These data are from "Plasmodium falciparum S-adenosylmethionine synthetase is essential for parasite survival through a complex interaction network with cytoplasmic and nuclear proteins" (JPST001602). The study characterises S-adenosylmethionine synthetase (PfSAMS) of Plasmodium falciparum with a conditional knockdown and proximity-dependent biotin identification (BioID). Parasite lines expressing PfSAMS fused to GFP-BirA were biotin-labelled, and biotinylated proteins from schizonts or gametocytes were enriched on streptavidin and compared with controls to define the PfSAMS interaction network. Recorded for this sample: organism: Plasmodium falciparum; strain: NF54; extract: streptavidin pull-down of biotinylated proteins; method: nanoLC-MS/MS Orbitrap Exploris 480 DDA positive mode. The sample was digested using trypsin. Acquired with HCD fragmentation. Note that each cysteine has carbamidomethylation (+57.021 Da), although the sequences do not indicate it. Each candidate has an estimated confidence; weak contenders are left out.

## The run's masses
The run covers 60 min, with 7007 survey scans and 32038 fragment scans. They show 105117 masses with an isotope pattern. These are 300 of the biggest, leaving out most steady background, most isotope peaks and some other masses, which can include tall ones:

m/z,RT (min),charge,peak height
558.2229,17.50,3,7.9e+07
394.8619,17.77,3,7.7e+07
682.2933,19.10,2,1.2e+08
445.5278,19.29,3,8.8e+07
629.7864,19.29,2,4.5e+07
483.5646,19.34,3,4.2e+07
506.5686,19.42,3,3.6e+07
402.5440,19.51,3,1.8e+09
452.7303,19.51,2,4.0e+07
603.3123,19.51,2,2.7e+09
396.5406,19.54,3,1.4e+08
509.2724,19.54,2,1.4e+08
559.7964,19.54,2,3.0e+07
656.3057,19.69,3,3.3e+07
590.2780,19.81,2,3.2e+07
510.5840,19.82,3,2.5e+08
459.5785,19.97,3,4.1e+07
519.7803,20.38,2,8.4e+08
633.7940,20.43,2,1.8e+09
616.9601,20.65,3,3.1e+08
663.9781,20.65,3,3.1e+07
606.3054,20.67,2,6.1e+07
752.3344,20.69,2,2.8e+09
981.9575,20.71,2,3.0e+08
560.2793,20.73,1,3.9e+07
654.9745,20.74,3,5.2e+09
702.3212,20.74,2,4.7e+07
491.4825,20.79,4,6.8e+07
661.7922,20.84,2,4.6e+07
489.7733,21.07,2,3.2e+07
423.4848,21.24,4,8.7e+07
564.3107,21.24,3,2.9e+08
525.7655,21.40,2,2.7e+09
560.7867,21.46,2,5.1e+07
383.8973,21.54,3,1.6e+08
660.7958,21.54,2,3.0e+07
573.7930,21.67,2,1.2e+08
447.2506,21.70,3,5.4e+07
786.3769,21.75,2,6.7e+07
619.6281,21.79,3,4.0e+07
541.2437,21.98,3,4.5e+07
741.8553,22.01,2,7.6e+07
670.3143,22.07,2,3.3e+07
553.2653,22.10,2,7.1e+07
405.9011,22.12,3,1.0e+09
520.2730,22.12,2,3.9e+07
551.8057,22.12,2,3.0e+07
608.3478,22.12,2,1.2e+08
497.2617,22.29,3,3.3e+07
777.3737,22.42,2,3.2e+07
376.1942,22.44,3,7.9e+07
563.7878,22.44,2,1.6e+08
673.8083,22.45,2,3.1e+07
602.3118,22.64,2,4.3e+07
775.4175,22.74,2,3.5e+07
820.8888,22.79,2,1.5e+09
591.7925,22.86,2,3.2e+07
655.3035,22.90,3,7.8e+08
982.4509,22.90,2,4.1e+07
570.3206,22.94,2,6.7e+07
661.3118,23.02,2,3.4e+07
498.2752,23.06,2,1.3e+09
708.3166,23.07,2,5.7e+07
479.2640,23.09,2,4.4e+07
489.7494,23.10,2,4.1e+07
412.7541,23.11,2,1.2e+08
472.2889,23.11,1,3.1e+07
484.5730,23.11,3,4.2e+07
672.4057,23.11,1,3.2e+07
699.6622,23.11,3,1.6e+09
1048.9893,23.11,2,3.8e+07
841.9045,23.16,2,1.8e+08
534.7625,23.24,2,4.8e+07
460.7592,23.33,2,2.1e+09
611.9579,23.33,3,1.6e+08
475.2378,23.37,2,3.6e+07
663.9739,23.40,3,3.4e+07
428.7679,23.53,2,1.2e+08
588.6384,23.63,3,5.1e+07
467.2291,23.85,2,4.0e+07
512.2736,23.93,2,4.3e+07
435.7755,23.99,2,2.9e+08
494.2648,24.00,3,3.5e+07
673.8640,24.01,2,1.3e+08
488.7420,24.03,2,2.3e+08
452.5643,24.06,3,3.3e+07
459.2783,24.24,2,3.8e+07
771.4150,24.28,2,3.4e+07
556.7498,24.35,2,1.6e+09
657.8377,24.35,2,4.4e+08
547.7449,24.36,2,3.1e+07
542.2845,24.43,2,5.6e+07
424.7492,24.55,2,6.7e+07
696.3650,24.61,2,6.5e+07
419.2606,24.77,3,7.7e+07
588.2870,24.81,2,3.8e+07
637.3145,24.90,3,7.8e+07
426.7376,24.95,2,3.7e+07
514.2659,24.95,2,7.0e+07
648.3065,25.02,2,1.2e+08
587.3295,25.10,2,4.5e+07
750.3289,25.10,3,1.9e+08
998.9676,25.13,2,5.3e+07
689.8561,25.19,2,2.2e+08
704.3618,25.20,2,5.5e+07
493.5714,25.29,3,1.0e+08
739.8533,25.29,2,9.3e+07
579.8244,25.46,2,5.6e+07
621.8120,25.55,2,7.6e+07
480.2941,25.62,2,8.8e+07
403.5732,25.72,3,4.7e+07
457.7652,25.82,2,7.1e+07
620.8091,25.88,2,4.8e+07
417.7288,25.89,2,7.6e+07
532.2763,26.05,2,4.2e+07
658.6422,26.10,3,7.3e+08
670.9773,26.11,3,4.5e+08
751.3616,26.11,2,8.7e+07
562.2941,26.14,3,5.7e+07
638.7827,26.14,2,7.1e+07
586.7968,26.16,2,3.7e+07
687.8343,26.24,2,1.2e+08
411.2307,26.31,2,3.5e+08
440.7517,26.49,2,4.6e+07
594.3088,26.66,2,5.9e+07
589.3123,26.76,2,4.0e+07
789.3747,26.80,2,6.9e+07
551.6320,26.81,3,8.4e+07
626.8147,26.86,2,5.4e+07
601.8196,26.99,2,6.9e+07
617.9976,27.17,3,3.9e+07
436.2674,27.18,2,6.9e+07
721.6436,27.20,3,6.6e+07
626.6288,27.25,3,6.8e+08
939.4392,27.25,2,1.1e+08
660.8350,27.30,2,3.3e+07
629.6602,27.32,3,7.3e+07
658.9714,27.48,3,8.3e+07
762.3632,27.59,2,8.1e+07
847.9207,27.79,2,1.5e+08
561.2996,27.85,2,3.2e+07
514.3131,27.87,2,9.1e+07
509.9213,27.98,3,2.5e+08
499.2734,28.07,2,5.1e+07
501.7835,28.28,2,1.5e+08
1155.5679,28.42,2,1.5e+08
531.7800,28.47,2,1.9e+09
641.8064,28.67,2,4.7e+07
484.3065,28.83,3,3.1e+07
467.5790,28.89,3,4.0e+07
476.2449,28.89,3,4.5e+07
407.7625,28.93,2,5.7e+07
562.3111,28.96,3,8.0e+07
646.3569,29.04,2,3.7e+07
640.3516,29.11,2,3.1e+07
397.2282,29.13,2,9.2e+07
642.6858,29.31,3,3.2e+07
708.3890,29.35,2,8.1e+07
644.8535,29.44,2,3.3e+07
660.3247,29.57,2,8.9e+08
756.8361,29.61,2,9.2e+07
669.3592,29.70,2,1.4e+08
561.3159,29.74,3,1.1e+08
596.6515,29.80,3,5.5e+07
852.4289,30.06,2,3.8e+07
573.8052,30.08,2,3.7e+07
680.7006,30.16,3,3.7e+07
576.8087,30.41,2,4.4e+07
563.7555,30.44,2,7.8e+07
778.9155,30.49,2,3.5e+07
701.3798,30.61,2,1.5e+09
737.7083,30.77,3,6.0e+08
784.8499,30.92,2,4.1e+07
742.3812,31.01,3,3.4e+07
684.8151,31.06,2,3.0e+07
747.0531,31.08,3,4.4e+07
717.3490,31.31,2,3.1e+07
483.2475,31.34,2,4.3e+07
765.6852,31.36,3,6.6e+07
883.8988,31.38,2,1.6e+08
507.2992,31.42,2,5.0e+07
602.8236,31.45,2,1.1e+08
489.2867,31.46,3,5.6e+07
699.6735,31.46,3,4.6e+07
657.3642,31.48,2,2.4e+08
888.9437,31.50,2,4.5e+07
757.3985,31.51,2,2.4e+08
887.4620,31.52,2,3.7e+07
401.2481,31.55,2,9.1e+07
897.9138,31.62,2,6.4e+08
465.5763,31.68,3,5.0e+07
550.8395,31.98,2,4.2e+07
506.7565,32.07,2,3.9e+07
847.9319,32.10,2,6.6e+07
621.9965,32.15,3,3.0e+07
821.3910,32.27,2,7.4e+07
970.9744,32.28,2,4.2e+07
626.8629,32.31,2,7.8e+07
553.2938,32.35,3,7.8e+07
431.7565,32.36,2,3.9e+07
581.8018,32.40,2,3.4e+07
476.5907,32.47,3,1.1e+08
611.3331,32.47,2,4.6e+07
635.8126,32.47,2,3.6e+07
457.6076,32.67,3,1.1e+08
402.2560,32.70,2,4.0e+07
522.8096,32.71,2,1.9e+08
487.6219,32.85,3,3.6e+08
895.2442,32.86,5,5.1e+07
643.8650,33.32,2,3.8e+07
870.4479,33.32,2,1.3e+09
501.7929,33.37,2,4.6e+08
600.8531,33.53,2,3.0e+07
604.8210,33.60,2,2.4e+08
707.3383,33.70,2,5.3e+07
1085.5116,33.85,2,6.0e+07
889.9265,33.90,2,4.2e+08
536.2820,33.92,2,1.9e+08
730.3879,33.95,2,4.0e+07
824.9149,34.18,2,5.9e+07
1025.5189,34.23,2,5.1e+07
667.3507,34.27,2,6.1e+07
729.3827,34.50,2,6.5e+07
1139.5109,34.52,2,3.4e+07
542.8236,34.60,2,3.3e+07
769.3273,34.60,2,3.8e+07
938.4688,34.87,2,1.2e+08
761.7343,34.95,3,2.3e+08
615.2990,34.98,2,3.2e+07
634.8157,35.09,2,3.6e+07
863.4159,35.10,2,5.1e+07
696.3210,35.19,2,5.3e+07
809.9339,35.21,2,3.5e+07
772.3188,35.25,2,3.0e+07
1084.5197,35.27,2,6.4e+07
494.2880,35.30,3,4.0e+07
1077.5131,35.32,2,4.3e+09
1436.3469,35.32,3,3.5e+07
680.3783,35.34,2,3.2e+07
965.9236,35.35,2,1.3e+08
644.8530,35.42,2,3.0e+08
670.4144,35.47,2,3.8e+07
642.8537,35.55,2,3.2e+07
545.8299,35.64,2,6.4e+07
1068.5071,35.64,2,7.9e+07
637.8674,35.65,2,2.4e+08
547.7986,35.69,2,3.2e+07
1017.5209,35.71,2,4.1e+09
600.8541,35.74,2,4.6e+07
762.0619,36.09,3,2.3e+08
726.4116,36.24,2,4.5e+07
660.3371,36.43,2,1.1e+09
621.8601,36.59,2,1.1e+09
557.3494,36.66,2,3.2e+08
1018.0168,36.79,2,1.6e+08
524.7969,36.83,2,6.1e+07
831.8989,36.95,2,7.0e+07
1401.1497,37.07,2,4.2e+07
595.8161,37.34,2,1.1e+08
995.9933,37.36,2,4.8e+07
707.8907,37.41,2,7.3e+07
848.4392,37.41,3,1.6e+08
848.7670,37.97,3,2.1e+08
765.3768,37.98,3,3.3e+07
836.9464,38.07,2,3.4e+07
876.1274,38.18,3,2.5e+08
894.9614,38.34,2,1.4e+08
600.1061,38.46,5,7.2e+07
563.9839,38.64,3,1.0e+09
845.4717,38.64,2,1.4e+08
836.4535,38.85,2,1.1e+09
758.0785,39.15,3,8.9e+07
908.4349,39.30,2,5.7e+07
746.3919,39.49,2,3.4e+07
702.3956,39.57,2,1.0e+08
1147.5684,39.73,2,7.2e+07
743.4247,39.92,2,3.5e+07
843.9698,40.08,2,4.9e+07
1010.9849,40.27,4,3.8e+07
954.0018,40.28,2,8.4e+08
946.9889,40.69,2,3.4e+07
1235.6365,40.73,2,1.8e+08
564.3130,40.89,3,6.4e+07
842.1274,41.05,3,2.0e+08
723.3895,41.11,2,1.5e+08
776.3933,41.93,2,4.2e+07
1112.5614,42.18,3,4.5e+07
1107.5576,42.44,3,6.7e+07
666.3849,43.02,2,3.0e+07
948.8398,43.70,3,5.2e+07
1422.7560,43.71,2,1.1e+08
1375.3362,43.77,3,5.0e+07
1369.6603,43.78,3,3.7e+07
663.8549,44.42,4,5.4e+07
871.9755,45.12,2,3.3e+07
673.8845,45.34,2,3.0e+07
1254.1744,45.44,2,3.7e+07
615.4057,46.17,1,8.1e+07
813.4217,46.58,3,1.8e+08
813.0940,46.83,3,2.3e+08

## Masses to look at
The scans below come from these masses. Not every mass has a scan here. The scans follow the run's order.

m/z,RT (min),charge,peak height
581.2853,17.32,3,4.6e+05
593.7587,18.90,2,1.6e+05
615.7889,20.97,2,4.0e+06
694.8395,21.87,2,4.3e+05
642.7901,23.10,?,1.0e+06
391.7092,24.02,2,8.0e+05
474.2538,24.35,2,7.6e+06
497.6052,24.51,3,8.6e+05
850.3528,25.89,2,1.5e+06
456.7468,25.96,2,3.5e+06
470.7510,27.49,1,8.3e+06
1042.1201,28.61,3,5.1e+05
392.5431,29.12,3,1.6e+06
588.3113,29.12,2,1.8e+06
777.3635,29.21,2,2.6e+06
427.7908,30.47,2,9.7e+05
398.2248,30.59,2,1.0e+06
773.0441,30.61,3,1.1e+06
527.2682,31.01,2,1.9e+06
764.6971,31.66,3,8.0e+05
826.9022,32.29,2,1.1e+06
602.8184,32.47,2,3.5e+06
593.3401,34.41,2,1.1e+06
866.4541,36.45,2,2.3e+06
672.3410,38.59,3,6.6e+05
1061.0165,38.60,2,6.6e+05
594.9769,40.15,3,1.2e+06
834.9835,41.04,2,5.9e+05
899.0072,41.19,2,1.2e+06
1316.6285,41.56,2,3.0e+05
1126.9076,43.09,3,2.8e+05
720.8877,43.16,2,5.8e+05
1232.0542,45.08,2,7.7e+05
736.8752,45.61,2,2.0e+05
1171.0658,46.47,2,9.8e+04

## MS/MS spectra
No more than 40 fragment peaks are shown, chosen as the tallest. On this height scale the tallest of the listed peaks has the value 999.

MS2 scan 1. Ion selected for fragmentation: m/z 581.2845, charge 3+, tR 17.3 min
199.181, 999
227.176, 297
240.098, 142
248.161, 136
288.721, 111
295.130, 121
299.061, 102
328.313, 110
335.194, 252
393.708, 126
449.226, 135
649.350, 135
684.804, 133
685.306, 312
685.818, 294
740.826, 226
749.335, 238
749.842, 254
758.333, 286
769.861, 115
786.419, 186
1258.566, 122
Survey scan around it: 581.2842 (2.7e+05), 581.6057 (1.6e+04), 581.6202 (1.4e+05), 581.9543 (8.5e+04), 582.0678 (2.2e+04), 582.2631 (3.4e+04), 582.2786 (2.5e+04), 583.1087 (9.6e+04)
Peak assignments: y2 +TK at 248.161; y3 +S at 335.194; y6 +NSL at 649.350; y7 +H at 786.419; y7(2+) at 393.708; y11 at 1258.566; y13(2+) +EQ at 758.333; b2 +LL at 227.176; y8-18(2+) at 449.226; y12-18(2+) at 684.804; y12-17(2+) at 685.306; y13-18(2+) at 749.335; a2 at 199.181; y13-18(2+) M+1 at 749.842
Proposed peptide: LLEQNNDEHNSLSTK (90%)

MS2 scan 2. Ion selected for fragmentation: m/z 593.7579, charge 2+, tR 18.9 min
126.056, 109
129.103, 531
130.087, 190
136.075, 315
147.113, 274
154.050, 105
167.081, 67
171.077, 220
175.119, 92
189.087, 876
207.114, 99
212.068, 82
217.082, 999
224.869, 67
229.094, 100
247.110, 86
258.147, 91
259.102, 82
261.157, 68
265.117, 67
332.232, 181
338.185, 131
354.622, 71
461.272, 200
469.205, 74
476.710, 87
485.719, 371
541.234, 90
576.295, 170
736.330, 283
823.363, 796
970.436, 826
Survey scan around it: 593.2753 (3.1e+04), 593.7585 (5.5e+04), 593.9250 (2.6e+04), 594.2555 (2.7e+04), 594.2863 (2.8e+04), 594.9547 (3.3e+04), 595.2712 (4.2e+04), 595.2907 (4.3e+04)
Peak assignments: y1 +K at 147.113; y3 +GK at 332.232; y4 +E at 461.272; y5 +D at 576.295; y6 +C at 736.330; y7 +S at 823.363; y8 +F at 970.436; y8(2+) at 485.719; b2 +SE at 217.082; y1-18 at 129.103; y1-17 at 130.087; y8-18(2+) at 476.710; y9-18(2+) at 541.234; a2 at 189.087
Proposed peptide: SEFSCDEGKK (99%)

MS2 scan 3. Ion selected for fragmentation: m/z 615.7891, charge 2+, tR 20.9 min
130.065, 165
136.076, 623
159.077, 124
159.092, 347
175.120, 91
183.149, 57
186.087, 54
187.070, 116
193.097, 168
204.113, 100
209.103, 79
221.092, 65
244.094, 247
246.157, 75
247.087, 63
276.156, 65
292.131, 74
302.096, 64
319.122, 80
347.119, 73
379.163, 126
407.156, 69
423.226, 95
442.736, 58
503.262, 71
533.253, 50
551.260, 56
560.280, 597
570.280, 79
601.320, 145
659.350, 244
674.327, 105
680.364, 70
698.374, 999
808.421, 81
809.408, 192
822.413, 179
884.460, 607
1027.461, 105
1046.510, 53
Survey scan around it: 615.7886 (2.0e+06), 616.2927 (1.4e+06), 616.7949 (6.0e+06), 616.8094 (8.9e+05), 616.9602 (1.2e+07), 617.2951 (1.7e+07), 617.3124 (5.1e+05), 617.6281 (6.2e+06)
Peak assignments: y1 +R at 175.120; y4 +EQQ at 560.280; y5 +N at 674.327; y7 +PI at 884.460; y7(2+) at 442.736; b2 +WC at 347.119; y8-17 at 1027.461; a2 at 319.122; Imm-W at 159.092
Proposed peptide: WCPINEQQR (98%)

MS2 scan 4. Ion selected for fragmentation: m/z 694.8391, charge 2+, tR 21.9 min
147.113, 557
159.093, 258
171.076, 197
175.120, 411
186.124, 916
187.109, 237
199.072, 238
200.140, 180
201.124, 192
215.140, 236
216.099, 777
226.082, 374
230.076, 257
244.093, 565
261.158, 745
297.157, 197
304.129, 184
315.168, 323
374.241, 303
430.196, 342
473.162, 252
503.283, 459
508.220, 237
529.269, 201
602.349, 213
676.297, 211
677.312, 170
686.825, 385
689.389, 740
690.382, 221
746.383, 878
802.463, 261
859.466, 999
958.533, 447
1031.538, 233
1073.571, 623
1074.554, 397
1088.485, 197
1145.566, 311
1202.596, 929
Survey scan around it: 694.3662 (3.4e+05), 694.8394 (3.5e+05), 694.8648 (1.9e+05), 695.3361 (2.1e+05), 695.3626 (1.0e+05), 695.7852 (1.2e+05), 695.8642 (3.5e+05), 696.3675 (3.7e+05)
Peak assignments: y1 +K at 147.113; y2 +N at 261.158; y3 +I at 374.241; y4 +E at 503.283; y5 +V at 602.349; y6 +S at 689.389; y7 +I at 802.463; y9 +DN at 1031.538; b2 +NE at 244.093; b4 +ND at 473.162; b2-18 at 226.082; a2 at 216.099; int. NIS-18 at 297.157; int. NIS at 315.168; int. DNIS at 430.196
Proposed peptide: NENDNISVEINK (99%)

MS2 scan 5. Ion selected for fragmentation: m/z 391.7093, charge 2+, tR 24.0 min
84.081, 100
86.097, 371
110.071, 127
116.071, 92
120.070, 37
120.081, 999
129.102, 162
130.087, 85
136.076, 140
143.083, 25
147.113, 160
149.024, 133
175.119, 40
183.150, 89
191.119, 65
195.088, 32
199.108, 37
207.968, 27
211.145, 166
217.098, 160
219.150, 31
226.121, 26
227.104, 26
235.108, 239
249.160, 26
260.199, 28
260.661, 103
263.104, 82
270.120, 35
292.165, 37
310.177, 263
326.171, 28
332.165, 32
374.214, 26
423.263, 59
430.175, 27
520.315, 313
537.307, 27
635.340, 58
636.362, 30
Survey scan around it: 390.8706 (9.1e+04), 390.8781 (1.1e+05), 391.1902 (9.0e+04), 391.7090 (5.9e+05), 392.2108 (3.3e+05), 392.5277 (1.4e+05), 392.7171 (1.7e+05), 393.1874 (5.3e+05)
Peak assignments: none made
Proposed peptide: unassigned

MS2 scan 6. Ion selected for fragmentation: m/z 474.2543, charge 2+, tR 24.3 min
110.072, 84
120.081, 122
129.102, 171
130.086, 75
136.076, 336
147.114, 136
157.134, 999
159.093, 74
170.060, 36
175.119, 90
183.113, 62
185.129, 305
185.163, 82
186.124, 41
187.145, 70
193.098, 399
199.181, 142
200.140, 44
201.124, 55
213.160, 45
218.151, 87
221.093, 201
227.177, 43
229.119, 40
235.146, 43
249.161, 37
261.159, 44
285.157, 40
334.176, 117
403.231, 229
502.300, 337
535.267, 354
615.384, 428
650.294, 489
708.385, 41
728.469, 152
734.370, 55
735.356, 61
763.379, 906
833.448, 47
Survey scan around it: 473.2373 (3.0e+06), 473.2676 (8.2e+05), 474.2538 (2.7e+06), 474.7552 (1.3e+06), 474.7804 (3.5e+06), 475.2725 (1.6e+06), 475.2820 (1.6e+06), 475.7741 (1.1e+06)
Peak assignments: y1 +R at 175.119; y4 +SCL at 535.267; y5 +D at 650.294; y6 +L at 763.379; b2 +AI at 185.129; a2 at 157.134; int. IL-28 at 199.181; int. LD-28 at 201.124; int. IL at 227.177; int. LD at 229.119
Proposed peptide: AILDSCLR (98%)

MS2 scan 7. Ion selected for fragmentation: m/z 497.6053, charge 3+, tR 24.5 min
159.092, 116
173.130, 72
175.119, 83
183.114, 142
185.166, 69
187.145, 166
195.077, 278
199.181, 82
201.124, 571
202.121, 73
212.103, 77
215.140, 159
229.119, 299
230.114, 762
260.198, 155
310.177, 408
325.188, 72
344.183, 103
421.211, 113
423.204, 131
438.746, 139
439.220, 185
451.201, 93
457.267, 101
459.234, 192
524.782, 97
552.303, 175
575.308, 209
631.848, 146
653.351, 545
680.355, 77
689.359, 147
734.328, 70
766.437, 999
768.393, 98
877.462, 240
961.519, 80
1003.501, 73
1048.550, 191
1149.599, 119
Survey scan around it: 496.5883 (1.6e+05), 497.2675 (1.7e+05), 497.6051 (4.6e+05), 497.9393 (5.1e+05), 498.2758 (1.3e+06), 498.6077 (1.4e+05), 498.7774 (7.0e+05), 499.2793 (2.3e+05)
Peak assignments: y2 +IK at 260.198; y8 at 961.519; y9 +S at 1048.550; y9(2+) at 524.782; y10 +T at 1149.599; y10(2+) at 575.308; y11(2+) +L at 631.848; y12(2+) +D at 689.359; b2 +ID at 229.119; b9 at 1003.501; y12-18(2+) at 680.355; a2 at 201.124
Proposed peptide: IDLTSDTEKEVIK (99%)
Probable second peptide in the scan: TQITIEYK/2 at m/z 498.28, with b2 at 230.114; y2 at 310.177; y3 at 439.220; y4 at 552.303; y5 at 653.351; y6 at 766.437

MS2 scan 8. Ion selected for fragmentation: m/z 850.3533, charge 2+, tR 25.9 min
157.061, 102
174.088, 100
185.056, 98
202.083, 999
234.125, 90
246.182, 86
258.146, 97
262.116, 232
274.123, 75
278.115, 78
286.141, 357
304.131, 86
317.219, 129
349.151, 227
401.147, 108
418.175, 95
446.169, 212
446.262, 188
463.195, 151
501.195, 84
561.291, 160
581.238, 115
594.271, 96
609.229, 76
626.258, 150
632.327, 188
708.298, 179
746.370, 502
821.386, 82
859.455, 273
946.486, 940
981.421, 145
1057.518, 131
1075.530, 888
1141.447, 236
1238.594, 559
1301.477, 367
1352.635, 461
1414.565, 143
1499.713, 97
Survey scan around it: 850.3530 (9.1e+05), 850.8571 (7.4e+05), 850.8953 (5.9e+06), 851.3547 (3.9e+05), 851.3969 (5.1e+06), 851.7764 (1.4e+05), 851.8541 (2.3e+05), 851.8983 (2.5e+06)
Peak assignments: y6 at 708.298; y7 +I at 821.386; y8 +C at 981.421; y9 +C at 1141.447; y10 +C at 1301.477; y11 +I at 1414.565; b3 +DGI at 286.141; a3 at 258.146
Proposed peptide: DGIICCCINSNMDK (90%)

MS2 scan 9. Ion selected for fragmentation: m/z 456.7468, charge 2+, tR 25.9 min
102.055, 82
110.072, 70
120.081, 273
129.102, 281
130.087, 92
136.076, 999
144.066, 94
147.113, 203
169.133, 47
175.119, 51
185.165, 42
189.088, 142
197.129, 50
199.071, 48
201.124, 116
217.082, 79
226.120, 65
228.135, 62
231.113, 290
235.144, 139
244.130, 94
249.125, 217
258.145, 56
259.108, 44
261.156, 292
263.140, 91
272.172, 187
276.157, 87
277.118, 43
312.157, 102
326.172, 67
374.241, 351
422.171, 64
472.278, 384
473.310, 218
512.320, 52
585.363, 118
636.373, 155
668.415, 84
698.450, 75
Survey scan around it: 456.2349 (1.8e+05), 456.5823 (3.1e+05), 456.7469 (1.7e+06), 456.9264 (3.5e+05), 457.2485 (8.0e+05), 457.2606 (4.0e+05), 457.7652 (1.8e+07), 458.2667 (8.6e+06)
Peak assignments: y1 +K at 147.113; y2 +N at 261.156; y3 +L at 374.241; y4 +V at 473.310; y5 +Y at 636.373; b2 +EF at 277.118; y1-18 at 129.102; y1-17 at 130.087; y2-17 at 244.130; b2-18 at 259.108; b3-18 at 422.171; a1 at 102.055; a2 at 249.125; int. LN at 228.135; int. YV-28 at 235.144; int. YV at 263.140; Imm-F at 120.081; Imm-Y at 136.076
Proposed peptide: EFYVLNK (98%)

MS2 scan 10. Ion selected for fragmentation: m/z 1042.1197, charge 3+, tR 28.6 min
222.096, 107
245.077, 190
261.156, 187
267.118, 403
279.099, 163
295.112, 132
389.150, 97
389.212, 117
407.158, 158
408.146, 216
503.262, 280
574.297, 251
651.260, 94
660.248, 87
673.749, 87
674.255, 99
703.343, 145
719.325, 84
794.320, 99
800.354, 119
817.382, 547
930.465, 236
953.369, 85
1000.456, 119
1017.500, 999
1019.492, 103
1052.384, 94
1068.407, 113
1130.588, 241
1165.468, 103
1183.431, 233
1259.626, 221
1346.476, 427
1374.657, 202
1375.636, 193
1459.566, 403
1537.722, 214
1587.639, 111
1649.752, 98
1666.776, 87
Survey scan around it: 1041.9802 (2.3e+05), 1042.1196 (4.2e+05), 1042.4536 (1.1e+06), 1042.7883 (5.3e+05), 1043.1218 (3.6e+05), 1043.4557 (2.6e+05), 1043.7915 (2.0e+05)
Peak assignments: y2 +NK at 261.156; y3 +Q at 389.212; y4 +N at 503.262; y5 +A at 574.297; y6 +E at 703.343; y7 +N at 817.382; y8 +I at 930.465; y9 +S at 1017.500; y10 +I at 1130.588; y11 +E at 1259.626; y12 +D at 1374.657; y13 +Y at 1537.722; b2 +MY at 295.112; b8 at 953.369; b9 +D at 1068.407; b10 +D at 1183.431; b11 +Y at 1346.476; b11(2+) at 673.749; b12 +I at 1459.566; b13 +Q at 1587.639; b13(2+) at 794.320; y7-17 at 800.354; y9-17 at 1000.456; a2 at 267.118; int. ED at 245.077; int. DY at 279.099; int. QYD at 407.158; b11(2+) M+1 at 674.255
Proposed peptide: MYGDDNKEDDYIQYDEISINEANQNK (99%)

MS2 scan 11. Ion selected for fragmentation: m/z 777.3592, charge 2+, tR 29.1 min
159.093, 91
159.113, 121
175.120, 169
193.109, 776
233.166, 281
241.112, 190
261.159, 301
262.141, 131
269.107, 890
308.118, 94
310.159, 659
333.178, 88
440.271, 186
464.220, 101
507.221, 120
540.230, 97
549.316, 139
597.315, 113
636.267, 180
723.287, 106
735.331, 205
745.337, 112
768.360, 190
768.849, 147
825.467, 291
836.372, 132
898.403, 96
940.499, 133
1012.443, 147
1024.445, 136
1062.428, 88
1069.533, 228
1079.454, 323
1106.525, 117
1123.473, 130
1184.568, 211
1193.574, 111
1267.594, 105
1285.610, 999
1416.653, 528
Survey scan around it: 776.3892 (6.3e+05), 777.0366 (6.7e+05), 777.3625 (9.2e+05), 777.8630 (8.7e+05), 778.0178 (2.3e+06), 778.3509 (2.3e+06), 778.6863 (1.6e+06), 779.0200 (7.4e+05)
Peak assignments: y1 +R at 175.120; y4 +LFN at 549.316; y6 +YI at 825.467; y7 +D at 940.499; y8 +E at 1069.533; y9 +D at 1184.568; y10 +T at 1285.610; y11 +M at 1416.653; b2 +HM at 269.107; y10-18 at 1267.594; a2 at 241.112; precursor-18(2+) at 768.360; precursor-17(2+) at 768.849
Proposed peptide: HMTDEDYILFNR (99%)
Probable second peptide in the scan: NNNEHNINEIQNYVEDMNK/3 at m/z 778.02, with y2 at 261.159; y5 at 636.267; b6 at 723.287; b7 at 836.372; y7 at 898.403; y8 at 1012.443; b9 at 1079.454

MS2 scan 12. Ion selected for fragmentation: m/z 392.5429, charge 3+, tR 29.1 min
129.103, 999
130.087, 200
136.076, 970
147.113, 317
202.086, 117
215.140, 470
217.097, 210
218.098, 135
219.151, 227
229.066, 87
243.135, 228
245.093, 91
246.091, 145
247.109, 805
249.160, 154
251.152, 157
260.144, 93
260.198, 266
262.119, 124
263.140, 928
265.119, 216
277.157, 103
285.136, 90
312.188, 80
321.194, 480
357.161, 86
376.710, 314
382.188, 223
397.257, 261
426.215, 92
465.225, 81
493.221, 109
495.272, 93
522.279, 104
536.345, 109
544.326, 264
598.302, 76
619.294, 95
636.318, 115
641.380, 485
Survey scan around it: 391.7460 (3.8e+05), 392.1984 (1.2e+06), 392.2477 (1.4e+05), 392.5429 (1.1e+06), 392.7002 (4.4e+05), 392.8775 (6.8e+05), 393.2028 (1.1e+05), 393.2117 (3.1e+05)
Peak assignments: y1 +K at 147.113; y2 +L at 260.198; y3 +H at 397.257; y4 +F at 544.326; y5 +P at 641.380; y5(2+) at 321.194; y1-18 at 129.103; y1-17 at 130.087; y6-18(2+) at 376.710; a2 at 265.119; int. PFH at 382.188; int. PFHL at 495.272; Imm-Y at 136.076
Proposed peptide: EYLEPFHLK (99%)

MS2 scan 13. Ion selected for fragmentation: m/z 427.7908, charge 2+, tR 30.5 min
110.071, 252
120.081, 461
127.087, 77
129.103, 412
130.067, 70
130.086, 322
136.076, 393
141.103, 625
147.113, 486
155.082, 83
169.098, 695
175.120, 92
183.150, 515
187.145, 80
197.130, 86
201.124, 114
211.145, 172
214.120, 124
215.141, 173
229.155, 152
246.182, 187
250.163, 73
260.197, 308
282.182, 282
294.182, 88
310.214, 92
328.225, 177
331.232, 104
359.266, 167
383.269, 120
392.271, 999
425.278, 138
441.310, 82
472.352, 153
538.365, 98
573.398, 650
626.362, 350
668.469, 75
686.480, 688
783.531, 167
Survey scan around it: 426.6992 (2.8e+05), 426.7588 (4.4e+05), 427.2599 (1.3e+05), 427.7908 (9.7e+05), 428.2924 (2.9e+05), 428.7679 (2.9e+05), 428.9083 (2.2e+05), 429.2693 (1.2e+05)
Peak assignments: y1 +K at 147.113; y2 +V at 246.182; y3 +L at 359.266; y4 +I at 472.352; y5 +T at 573.398; y6 +L at 686.480; y7 +P at 783.531; y7(2+) at 392.271; b2 +AP at 169.098; b3 +L at 282.182; y1-18 at 129.103; y1-17 at 130.086; y2-17 at 229.155; y6-18 at 668.469; y7-18(2+) at 383.269; a2 at 141.103; int. PL-28 at 183.150; int. LT-28 at 187.145; int. LT-18 at 197.130; int. PL at 211.145; int. LT at 215.141; int. LTI-18 at 310.214; int. LTI at 328.225; int. PLTI at 425.278; int. LTIL at 441.310; int. PLTIL at 538.365
Proposed peptide: APLTILVK (99%)

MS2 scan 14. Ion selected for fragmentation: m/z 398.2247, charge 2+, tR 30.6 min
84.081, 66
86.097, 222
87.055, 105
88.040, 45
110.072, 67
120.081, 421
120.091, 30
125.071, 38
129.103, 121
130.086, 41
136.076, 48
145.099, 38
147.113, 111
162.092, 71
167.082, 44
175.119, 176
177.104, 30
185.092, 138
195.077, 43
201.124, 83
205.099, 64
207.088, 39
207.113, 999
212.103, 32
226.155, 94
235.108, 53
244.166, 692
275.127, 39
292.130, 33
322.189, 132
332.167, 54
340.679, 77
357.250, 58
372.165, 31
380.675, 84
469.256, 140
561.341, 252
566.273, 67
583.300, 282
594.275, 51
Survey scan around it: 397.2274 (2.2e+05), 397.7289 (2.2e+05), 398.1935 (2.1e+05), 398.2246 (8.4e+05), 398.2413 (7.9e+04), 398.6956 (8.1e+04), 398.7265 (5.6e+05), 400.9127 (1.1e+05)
Peak assignments: y1 +K at 147.113; y2 +P at 244.166; y3 +L at 357.250; y5 +GF at 561.341; b2 +SF at 235.108; b3 +G at 292.130; y1-18 at 129.103; y1-17 at 130.086; y2-18 at 226.155; a2 at 207.113; int. FG-28 at 177.104; int. FG at 205.099; Imm-K-17 at 84.081; Imm-L/I at 86.097; Imm-F at 120.081
Proposed peptide: SFGFLPK (99%)

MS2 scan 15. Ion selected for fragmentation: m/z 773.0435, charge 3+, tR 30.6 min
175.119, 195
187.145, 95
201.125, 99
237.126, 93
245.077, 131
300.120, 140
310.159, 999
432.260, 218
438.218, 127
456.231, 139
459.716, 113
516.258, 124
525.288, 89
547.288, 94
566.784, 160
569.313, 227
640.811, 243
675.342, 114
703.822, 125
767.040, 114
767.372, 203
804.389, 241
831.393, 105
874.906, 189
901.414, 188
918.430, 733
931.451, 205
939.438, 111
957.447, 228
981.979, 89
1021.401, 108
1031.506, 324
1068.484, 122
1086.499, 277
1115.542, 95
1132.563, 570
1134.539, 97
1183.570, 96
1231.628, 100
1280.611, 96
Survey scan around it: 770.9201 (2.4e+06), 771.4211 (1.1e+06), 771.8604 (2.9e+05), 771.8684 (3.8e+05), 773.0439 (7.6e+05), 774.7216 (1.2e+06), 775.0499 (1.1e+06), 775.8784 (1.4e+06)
Peak assignments: none made
Proposed peptide: unassigned

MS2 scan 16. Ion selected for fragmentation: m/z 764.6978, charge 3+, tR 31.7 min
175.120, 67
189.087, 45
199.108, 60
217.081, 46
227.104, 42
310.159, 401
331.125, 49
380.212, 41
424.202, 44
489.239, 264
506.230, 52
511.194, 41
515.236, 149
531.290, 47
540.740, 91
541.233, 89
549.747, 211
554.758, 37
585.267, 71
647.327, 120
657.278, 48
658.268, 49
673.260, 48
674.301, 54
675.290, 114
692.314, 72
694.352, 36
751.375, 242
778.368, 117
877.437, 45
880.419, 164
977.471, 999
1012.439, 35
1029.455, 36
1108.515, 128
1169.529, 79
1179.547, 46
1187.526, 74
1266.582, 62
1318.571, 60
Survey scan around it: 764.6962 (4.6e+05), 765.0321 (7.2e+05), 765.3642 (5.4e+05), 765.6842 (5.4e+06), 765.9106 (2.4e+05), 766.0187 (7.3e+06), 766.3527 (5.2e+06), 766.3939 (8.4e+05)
Peak assignments: y1 +R at 175.120; y5 at 647.327; y6 +M at 778.368; y7 +V at 877.437; b2 +SE at 217.081; b3 +N at 331.125; a2 at 189.087
Proposed peptide: SENILIDHNSEYVMGWQTR (90%)

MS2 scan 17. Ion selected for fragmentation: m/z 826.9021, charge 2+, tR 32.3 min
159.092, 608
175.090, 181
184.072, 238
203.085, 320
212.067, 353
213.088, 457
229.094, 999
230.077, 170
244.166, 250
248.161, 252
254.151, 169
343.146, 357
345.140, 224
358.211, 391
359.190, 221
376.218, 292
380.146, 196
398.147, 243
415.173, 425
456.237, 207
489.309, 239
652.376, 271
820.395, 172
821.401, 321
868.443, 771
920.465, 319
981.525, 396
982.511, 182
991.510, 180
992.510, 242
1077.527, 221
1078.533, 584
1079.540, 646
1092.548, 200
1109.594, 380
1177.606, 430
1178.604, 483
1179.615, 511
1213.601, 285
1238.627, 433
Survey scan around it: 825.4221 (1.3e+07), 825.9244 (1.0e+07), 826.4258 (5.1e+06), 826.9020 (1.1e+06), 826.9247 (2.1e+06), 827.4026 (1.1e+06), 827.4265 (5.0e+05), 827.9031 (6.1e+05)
Peak assignments: y2 +TK at 248.161; y3 +Q at 376.218; y4 +I at 489.309; y7 +SEY at 868.443; y8 +I at 981.525; y9 +Q at 1109.594; y10 +E at 1238.627; b2 +NN at 229.094; b3 +W at 415.173; y3-18 at 358.211; y3-17 at 359.190; b2-17 at 212.067; b3-17 at 398.147; int. SEY at 380.146; Imm-W at 159.092
Proposed peptide: NNWEQISEYIQTK (99%)

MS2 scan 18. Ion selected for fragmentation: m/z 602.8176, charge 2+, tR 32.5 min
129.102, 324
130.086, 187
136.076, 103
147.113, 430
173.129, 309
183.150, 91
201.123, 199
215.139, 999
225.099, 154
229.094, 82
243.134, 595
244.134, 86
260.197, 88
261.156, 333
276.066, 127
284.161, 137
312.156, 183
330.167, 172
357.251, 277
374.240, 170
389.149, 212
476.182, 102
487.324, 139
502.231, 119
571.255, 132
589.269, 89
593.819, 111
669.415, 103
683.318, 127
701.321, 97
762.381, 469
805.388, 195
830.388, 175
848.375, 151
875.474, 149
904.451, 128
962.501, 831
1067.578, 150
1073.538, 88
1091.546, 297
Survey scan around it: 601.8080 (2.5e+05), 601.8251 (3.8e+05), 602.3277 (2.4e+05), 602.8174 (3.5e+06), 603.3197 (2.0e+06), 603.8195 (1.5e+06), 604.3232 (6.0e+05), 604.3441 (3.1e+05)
Peak assignments: y1 +K at 147.113; y2 +N at 261.156; y3 +L at 374.240; y4 +L at 487.324; y6 +CD at 762.381; y7 +I at 875.474; y8 +S at 962.501; y9 +E at 1091.546; b2 +IE at 243.134; b3 +S at 330.167; y1-18 at 129.102; y1-17 at 130.086; y9-18 at 1073.538; b3-18 at 312.156; a2 at 215.139; precursor-18(2+) at 593.819; int. SI-28 at 173.129; int. SI at 201.123; int. CD at 276.066; int. ICD at 389.149; int. SICD at 476.182; int. ICDL at 502.231
Proposed peptide: IESICDLLNK (99%)

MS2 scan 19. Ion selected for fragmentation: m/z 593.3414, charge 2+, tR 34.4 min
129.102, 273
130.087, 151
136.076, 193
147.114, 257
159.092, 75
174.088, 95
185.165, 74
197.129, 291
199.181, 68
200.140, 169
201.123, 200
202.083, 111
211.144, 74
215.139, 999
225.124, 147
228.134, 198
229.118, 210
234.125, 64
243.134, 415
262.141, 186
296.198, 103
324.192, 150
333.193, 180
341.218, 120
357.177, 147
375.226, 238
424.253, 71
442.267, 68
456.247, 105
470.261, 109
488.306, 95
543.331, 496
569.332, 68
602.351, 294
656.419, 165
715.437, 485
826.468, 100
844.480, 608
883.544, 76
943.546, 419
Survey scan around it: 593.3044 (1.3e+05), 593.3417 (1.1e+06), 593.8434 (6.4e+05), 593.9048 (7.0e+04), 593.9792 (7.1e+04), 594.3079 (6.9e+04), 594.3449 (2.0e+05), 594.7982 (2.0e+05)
Peak assignments: y1 +K at 147.114; y2 +D at 262.141; y3 +L at 375.226; y4 +I at 488.306; y5 +N at 602.351; y6 +I at 715.437; y7 +E at 844.480; y8 +V at 943.546; b2 +EL at 243.134; y1-18 at 129.102; y1-17 at 130.087; y7-18 at 826.468; b2-18 at 225.124; b3-18 at 324.192; a2 at 215.139; int. IN-28 at 200.140; int. VE-28 at 201.123; int. IN at 228.134; int. VE at 229.118; int. INI at 341.218; int. EIN at 357.177; int. VEIN at 456.247; int. EINI at 470.261
Proposed peptide: ELVEINILDK (99%)

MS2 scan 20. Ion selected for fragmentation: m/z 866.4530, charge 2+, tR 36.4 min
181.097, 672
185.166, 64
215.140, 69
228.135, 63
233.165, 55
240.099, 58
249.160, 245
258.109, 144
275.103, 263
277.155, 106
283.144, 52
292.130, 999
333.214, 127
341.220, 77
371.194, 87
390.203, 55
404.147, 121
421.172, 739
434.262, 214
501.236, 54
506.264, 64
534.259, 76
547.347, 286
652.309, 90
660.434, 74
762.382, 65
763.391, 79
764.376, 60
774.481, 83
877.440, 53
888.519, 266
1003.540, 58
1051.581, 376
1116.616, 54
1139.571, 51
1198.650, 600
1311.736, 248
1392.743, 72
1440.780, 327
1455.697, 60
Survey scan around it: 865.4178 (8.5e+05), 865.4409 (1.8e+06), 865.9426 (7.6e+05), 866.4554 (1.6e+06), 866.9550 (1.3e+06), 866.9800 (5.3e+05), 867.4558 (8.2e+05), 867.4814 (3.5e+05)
Peak assignments: y3 +SVK at 333.214; y4 +T at 434.262; y5 +L at 547.347; y6 +I at 660.434; y7 +N at 774.481; y8 +N at 888.519; y9 +Y at 1051.581; y10 +F at 1198.650; y11 +I at 1311.736; y12 +E at 1440.780; b2 +YQ at 292.130; b3 +E at 421.172; b4 +I at 534.259; b2-17 at 275.103; b3-17 at 404.147; a4 at 506.264; int. LT at 215.140; int. NI at 228.135; int. QE-18 at 240.099; int. QE at 258.109; int. NIL at 341.220; int. QEI at 371.194; int. EIF at 390.203
Proposed peptide: YQEIFYNNILTSVK (99%)

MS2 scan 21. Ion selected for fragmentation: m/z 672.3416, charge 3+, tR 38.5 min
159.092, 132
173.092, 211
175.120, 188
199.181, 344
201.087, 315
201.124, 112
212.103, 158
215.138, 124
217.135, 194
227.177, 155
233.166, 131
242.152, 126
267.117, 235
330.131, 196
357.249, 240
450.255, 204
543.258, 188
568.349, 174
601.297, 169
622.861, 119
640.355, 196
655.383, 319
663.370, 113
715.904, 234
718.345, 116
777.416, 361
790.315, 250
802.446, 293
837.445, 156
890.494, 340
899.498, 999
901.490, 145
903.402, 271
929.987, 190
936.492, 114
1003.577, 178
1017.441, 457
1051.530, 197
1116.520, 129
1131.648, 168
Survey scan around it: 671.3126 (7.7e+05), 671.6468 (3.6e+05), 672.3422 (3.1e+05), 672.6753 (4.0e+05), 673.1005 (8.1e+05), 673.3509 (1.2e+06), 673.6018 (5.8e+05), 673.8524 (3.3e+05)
Peak assignments: y3 +PLK at 357.249; y5 +PN at 568.349; y6 +S at 655.383; y7 +F at 802.446; y8 +P at 899.498; y8(2+) at 450.255; b6 at 790.315; b7 +L at 903.402; b8 +N at 1017.441; b9 +V at 1116.520; int. PFSPN at 543.258
Proposed peptide: NEFHDFLNVPFSPNPLK (99%)
Probable second peptide in the scan: AEELQFIGQNEDALQILHSAIGHR/4 at m/z 673.10, with y1 at 175.120; b2 at 201.087; b3 at 330.131; y6 at 640.355; b6 at 718.345; y7 at 777.416; y8 at 890.494; y9 at 1003.577

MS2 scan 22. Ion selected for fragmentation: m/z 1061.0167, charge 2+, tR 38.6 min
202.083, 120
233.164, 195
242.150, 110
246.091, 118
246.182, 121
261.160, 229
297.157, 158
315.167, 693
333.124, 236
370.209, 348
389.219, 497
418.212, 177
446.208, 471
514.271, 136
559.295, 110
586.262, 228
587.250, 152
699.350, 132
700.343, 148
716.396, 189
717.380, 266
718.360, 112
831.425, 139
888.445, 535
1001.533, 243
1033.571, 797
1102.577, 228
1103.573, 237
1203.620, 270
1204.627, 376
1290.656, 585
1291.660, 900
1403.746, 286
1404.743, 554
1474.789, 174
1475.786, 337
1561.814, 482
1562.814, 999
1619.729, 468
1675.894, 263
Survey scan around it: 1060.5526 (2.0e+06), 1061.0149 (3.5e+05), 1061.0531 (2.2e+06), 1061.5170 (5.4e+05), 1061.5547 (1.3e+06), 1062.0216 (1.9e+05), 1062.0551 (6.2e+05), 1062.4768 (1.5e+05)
Peak assignments: y13 at 1619.729; b2 +FL at 261.160; b3 +Q at 389.219; a2 at 233.164
Proposed peptide: FLQIPSESFYELYDQNK (60%)
Probable second peptide in the scan: LSNMISALSTTIGDENNIVK/2 at m/z 1060.55, with y2 at 246.182; b3 at 315.167; b4 at 446.208; b5 at 559.295; y6 at 716.396; y7 at 831.425; y8 at 888.445; y10 at 1102.577; y11 at 1203.620; y12 at 1290.656; y13 at 1403.746; y15 at 1561.814

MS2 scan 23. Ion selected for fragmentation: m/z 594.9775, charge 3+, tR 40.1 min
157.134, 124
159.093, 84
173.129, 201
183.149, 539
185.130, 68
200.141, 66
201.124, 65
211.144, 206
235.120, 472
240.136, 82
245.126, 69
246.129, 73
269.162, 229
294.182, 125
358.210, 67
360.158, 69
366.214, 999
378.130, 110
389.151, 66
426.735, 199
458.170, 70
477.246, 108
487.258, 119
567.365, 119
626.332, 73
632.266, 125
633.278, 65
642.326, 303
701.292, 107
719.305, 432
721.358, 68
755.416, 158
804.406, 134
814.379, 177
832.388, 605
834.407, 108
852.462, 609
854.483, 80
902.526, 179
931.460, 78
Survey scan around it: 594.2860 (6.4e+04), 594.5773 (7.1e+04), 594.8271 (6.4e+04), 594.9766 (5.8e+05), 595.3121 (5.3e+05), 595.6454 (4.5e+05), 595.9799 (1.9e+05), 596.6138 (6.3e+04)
Peak assignments: y2 +HI at 269.162; y3 +P at 366.214; y5 +FE at 642.326; y6 +I at 755.416; y7 +P at 852.462; y7(2+) at 426.735; b5 at 632.266; b6 +S at 719.305; b6(2+) at 360.158; b7 +I at 832.388; b8 +V at 931.460; y4-18 at 477.246; b6-18 at 701.292; b7-18 at 814.379; int. SI-28 at 173.129; int. PI-28 at 183.149; int. SI at 201.124; int. PI at 211.144; int. PH at 235.120; int. DCI at 389.151; int. PIFE at 487.258
Proposed peptide: KDCIDSIVPIFEPHI (99%)

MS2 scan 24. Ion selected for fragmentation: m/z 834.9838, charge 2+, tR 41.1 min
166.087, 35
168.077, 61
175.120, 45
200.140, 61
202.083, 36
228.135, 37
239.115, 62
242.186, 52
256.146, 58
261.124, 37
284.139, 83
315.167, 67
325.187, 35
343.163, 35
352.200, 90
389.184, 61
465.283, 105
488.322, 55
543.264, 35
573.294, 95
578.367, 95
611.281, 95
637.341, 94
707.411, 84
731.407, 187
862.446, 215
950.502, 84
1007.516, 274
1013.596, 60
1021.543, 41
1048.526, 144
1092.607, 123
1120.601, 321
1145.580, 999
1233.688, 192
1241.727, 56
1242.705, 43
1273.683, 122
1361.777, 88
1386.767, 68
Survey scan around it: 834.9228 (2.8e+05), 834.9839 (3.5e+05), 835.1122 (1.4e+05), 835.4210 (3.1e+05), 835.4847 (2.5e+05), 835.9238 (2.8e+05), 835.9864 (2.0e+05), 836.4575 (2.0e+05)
Peak assignments: y9 at 1013.596; y11 +DL at 1241.727; b3 +LSN at 315.167; y2-18 at 242.186
Proposed peptide: LSNIDLANIDLNLIK (60%)

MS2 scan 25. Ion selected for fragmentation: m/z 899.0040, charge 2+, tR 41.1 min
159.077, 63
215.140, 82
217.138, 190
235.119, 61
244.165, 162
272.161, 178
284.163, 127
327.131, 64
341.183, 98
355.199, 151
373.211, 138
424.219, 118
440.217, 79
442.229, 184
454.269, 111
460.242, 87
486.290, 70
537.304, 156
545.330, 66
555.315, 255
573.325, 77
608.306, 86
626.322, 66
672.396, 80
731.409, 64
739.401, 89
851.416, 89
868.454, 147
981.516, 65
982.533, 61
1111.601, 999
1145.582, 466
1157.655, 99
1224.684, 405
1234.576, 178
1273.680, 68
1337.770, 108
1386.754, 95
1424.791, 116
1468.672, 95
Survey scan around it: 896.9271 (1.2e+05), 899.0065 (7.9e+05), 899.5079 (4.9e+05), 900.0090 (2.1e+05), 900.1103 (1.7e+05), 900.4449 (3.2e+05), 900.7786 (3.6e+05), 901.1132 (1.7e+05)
Peak assignments: y2 +PK at 244.165; y4 +LE at 486.290; y6 +SV at 672.396; y10 at 1111.601; y11 +L at 1224.684; y12 +I at 1337.770; b2 +TG at 159.077; b3 +L at 272.161; b4 +T at 373.211; b5 +S at 460.242; b6 +I at 573.325; b14 at 1424.791; b4-18 at 355.199; b5-18 at 442.229; b6-18 at 555.315; a6 at 545.330; int. LT at 215.140; int. PDN at 327.131; int. LPDN at 440.217
Proposed peptide: TGLTSILPDNISVLEPK (99%)

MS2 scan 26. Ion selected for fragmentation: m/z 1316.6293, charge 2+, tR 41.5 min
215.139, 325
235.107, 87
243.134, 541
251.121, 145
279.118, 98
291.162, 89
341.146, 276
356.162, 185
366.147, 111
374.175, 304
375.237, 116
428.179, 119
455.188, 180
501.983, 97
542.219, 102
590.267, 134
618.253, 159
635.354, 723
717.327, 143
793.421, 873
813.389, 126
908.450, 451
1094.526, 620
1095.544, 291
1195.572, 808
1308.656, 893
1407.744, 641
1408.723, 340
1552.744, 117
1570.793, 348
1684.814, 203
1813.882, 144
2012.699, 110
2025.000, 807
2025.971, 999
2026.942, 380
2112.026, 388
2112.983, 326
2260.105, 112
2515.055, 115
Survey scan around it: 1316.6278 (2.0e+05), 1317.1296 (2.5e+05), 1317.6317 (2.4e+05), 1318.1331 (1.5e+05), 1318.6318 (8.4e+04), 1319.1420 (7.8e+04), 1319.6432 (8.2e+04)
Peak assignments: y3 +SLR at 375.237; y5 +PY at 635.354; y7 +GT at 793.421; y8 +D at 908.450; y9 +W at 1094.526; y10 +T at 1195.572; y11 +L at 1308.656; y12 +V at 1407.744; y13 +Y at 1570.793; y14 +N at 1684.814; y15 +E at 1813.882; y17 +PN at 2025.000; y18 +S at 2112.026; b2 +EI at 243.134; b3 +M at 374.175; b3-18 at 356.162; b5-18 at 590.267; a2 at 215.139; int. FS at 235.107; int. MF-28 at 251.121; int. MF at 279.118; int. PNE at 341.146; int. MFS at 366.147; int. SPNE at 428.179; int. PNEN at 455.188; int. PNENY at 618.253; int. PNENYV at 717.327
Proposed peptide: EIMFSPNENYVLTWDGTPYSLR (99%)

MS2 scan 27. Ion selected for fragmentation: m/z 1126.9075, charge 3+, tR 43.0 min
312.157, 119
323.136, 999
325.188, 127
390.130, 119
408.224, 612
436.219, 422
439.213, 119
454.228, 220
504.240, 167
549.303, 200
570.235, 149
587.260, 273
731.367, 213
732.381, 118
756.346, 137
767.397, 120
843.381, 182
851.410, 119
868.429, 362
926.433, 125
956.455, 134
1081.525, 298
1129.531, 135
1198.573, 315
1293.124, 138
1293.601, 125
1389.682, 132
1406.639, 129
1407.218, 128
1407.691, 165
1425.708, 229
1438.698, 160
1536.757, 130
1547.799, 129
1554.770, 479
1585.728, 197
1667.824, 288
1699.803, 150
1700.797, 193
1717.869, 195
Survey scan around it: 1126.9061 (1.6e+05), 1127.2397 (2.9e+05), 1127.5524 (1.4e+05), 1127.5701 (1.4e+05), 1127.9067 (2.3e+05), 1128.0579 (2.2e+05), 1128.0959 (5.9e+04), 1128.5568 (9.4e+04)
Peak assignments: y4 at 504.240; y6 +NI at 731.367; y7 +H at 868.429; y12 at 1438.698; y14 +NF at 1699.803; y22(2+) at 1293.124; b4 at 454.228; b3-18 at 323.136; b4-18 at 436.219; b5-18 at 549.303; int. PNL at 325.188; y14 M+1 at 1700.797
Proposed peptide: EPNLINLDTINLDTLNFDEINVHNINNEK (90%)

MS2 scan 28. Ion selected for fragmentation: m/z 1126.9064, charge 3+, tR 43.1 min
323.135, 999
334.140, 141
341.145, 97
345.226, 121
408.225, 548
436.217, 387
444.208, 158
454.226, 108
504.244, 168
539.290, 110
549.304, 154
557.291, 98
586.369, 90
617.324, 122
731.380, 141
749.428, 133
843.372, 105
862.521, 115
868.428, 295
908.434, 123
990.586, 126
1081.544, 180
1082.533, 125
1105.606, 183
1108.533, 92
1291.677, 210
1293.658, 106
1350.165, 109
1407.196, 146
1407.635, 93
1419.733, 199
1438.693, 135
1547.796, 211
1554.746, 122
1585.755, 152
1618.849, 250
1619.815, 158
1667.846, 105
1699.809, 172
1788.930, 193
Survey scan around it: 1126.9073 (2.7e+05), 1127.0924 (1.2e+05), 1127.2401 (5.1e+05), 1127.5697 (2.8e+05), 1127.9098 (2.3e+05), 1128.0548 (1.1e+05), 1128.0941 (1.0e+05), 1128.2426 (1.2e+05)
The same precursor as scan 27 and at about the same time. Shared peaks include that scan's b4, y4, y6, y7, y12 and y14.
Peak assignments: y4 at 504.244; y5 +I at 617.324; y6 +N at 731.380; y7 +H at 868.428; y9 +NV at 1081.544; y12 +DEI at 1438.693; y13 +F at 1585.755; y14 +N at 1699.809; b3 +EPN at 341.145; b4 +L at 454.226; b3-18 at 323.135; b4-18 at 436.217; b5-18 at 549.304; b10-18 at 1105.606; int. NLDT at 444.208
Proposed peptide: EPNLINLDTINLDTLNFDEINVHNINNEK (90%)
Probable second peptide in the scan: YSTIGLAQQWDQLYQLGLR/2 at m/z 1127.09, with y3 at 345.226; y5 at 586.369; y6 at 749.428; y7 at 862.521; y10 at 1291.677; y11 at 1419.733; y12 at 1547.796; y15 at 1788.930

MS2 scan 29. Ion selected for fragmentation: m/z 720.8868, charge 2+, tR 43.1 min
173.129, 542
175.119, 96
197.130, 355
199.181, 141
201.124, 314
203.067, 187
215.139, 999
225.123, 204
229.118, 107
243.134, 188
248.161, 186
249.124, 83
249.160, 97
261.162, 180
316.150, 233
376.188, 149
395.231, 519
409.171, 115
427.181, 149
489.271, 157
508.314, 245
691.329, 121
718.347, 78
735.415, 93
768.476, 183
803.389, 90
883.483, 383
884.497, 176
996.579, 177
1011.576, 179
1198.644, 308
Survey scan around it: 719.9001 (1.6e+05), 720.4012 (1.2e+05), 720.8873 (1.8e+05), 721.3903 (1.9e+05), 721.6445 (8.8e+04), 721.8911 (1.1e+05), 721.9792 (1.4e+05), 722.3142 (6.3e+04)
Peak assignments: y2 +TK at 248.161; y3 +F at 395.231; y4 +I at 508.314; y6 +FL at 768.476; y7 +D at 883.483; y8 +I at 996.579; y10 +SD at 1198.644; b2 +EL at 243.134; b2-18 at 225.123; b4-18 at 427.181; a2 at 215.139; int. LS-28 at 173.129; int. LS at 201.124; int. SD at 203.067; int. DI at 229.118; int. FT at 249.124; int. FL at 261.162; int. LSD at 316.150; int. IDF at 376.188; int. IDFL at 489.271
Proposed peptide: ELSDIDFLIFTK (99%)

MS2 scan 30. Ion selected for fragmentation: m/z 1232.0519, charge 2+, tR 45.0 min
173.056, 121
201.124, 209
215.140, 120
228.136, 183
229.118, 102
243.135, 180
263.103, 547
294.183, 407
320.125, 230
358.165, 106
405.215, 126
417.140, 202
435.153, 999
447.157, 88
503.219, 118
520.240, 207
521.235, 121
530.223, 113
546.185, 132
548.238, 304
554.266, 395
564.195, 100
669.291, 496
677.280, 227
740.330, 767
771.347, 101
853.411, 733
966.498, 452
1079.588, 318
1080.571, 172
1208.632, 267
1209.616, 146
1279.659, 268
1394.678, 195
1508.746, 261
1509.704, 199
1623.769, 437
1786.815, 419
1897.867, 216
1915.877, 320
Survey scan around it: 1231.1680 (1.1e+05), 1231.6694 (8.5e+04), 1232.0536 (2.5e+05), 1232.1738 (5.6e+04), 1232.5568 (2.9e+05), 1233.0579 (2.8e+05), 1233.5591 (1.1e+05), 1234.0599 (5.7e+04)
Peak assignments: y2 +FK at 294.183; y4 +ME at 554.266; y5 +D at 669.291; y6 +A at 740.330; y7 +L at 853.411; y8 +L at 966.498; y9 +L at 1079.588; y10 +E at 1208.632; y11 +A at 1279.659; y12 +D at 1394.678; y13 +N at 1508.746; y14 +D at 1623.769; y15 +Y at 1786.815; y16 +E at 1915.877; b2 +GD at 173.056; b3 +F at 320.125; b4 +D at 435.153; b5 +I at 548.238; b6 +E at 677.280; y3-18 at 405.215; y16-18 at 1897.867; b4-18 at 417.140; b5-18 at 530.223; a5 at 520.240; int. DI-28 at 201.124; int. IE-28 at 215.140; int. DI at 229.118; int. IE at 243.135; int. DF at 263.103; int. ADME at 447.157
Proposed peptide: GDFDIEYDNDAELLLADMEFK (99%)

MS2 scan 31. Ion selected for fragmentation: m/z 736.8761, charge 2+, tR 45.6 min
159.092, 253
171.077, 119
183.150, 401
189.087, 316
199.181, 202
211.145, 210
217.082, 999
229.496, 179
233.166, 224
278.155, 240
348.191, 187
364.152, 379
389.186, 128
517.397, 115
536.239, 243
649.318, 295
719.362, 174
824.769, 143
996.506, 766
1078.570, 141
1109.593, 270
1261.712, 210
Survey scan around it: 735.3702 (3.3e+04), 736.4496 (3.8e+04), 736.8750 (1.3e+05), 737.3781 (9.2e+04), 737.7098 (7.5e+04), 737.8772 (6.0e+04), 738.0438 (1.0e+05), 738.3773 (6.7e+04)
Peak assignments: y2 +MK at 278.155; y4 +EE at 536.239; y5 +I at 649.318; y8 +SFL at 996.506; y9 +L at 1109.593; b2 +SE at 217.082; b3 +F at 364.152; y3-18 at 389.186; a2 at 189.087; int. FLS at 348.191
Proposed peptide: SEFLSFLIEEMK (99%)

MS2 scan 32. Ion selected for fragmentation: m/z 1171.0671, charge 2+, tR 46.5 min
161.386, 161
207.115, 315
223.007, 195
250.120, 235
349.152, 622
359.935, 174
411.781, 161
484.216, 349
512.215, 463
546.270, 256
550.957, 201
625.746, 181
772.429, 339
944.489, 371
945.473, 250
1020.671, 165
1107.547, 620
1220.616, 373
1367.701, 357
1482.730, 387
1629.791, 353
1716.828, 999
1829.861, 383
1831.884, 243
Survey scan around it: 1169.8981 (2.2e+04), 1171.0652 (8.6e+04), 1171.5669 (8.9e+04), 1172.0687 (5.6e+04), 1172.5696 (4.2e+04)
Peak assignments: y4 at 546.270; y6 +LL at 772.429; y8 +GD at 944.489; y9 +Y at 1107.547; y11 +FI at 1367.701; y12 +D at 1482.730; y13 +F at 1629.791; y14 +S at 1716.828; b3 +SFN at 349.152; b4 +Y at 512.215; a2 at 207.115
Proposed peptide: SFNYISFDFIYGDLLQNER (99%)

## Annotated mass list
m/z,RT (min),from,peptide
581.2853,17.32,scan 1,LLEQNNDEHNSLSTK
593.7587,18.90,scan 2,SEFSCDEGKK
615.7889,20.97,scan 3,WCPINEQQR
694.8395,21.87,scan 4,NENDNISVEINK
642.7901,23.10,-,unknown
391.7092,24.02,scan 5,unknown
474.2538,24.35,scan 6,AILDSCLR
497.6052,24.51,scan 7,IDLTSDTEKEVIK
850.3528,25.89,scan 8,DGIICCCINSNMDK
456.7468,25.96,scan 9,EFYVLNK
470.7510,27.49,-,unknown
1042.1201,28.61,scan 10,MYGDDNKEDDYIQYDEISINEANQNK
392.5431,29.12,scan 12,EYLEPFHLK
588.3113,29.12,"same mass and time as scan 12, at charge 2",EYLEPFHLK
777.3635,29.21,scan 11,HMTDEDYILFNR
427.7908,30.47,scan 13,APLTILVK
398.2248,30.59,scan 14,SFGFLPK
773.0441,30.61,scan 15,unknown
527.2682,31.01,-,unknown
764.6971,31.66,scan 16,SENILIDHNSEYVMGWQTR
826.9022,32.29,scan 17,NNWEQISEYIQTK
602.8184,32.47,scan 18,IESICDLLNK
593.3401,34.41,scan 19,ELVEINILDK
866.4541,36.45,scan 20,YQEIFYNNILTSVK
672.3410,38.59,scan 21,NEFHDFLNVPFSPNPLK
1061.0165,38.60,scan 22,FLQIPSESFYELYDQNK (uncertain)
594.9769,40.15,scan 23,KDCIDSIVPIFEPHI
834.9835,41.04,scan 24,LSNIDLANIDLNLIK (uncertain)
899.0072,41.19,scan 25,TGLTSILPDNISVLEPK
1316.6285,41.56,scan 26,EIMFSPNENYVLTWDGTPYSLR
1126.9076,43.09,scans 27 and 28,EPNLINLDTINLDTLNFDEINVHNINNEK
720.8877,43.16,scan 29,ELSDIDFLIFTK
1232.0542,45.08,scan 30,GDFDIEYDNDAELLLADMEFK
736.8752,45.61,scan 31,SEFLSFLIEEMK
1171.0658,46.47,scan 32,SFNYISFDFIYGDLLQNER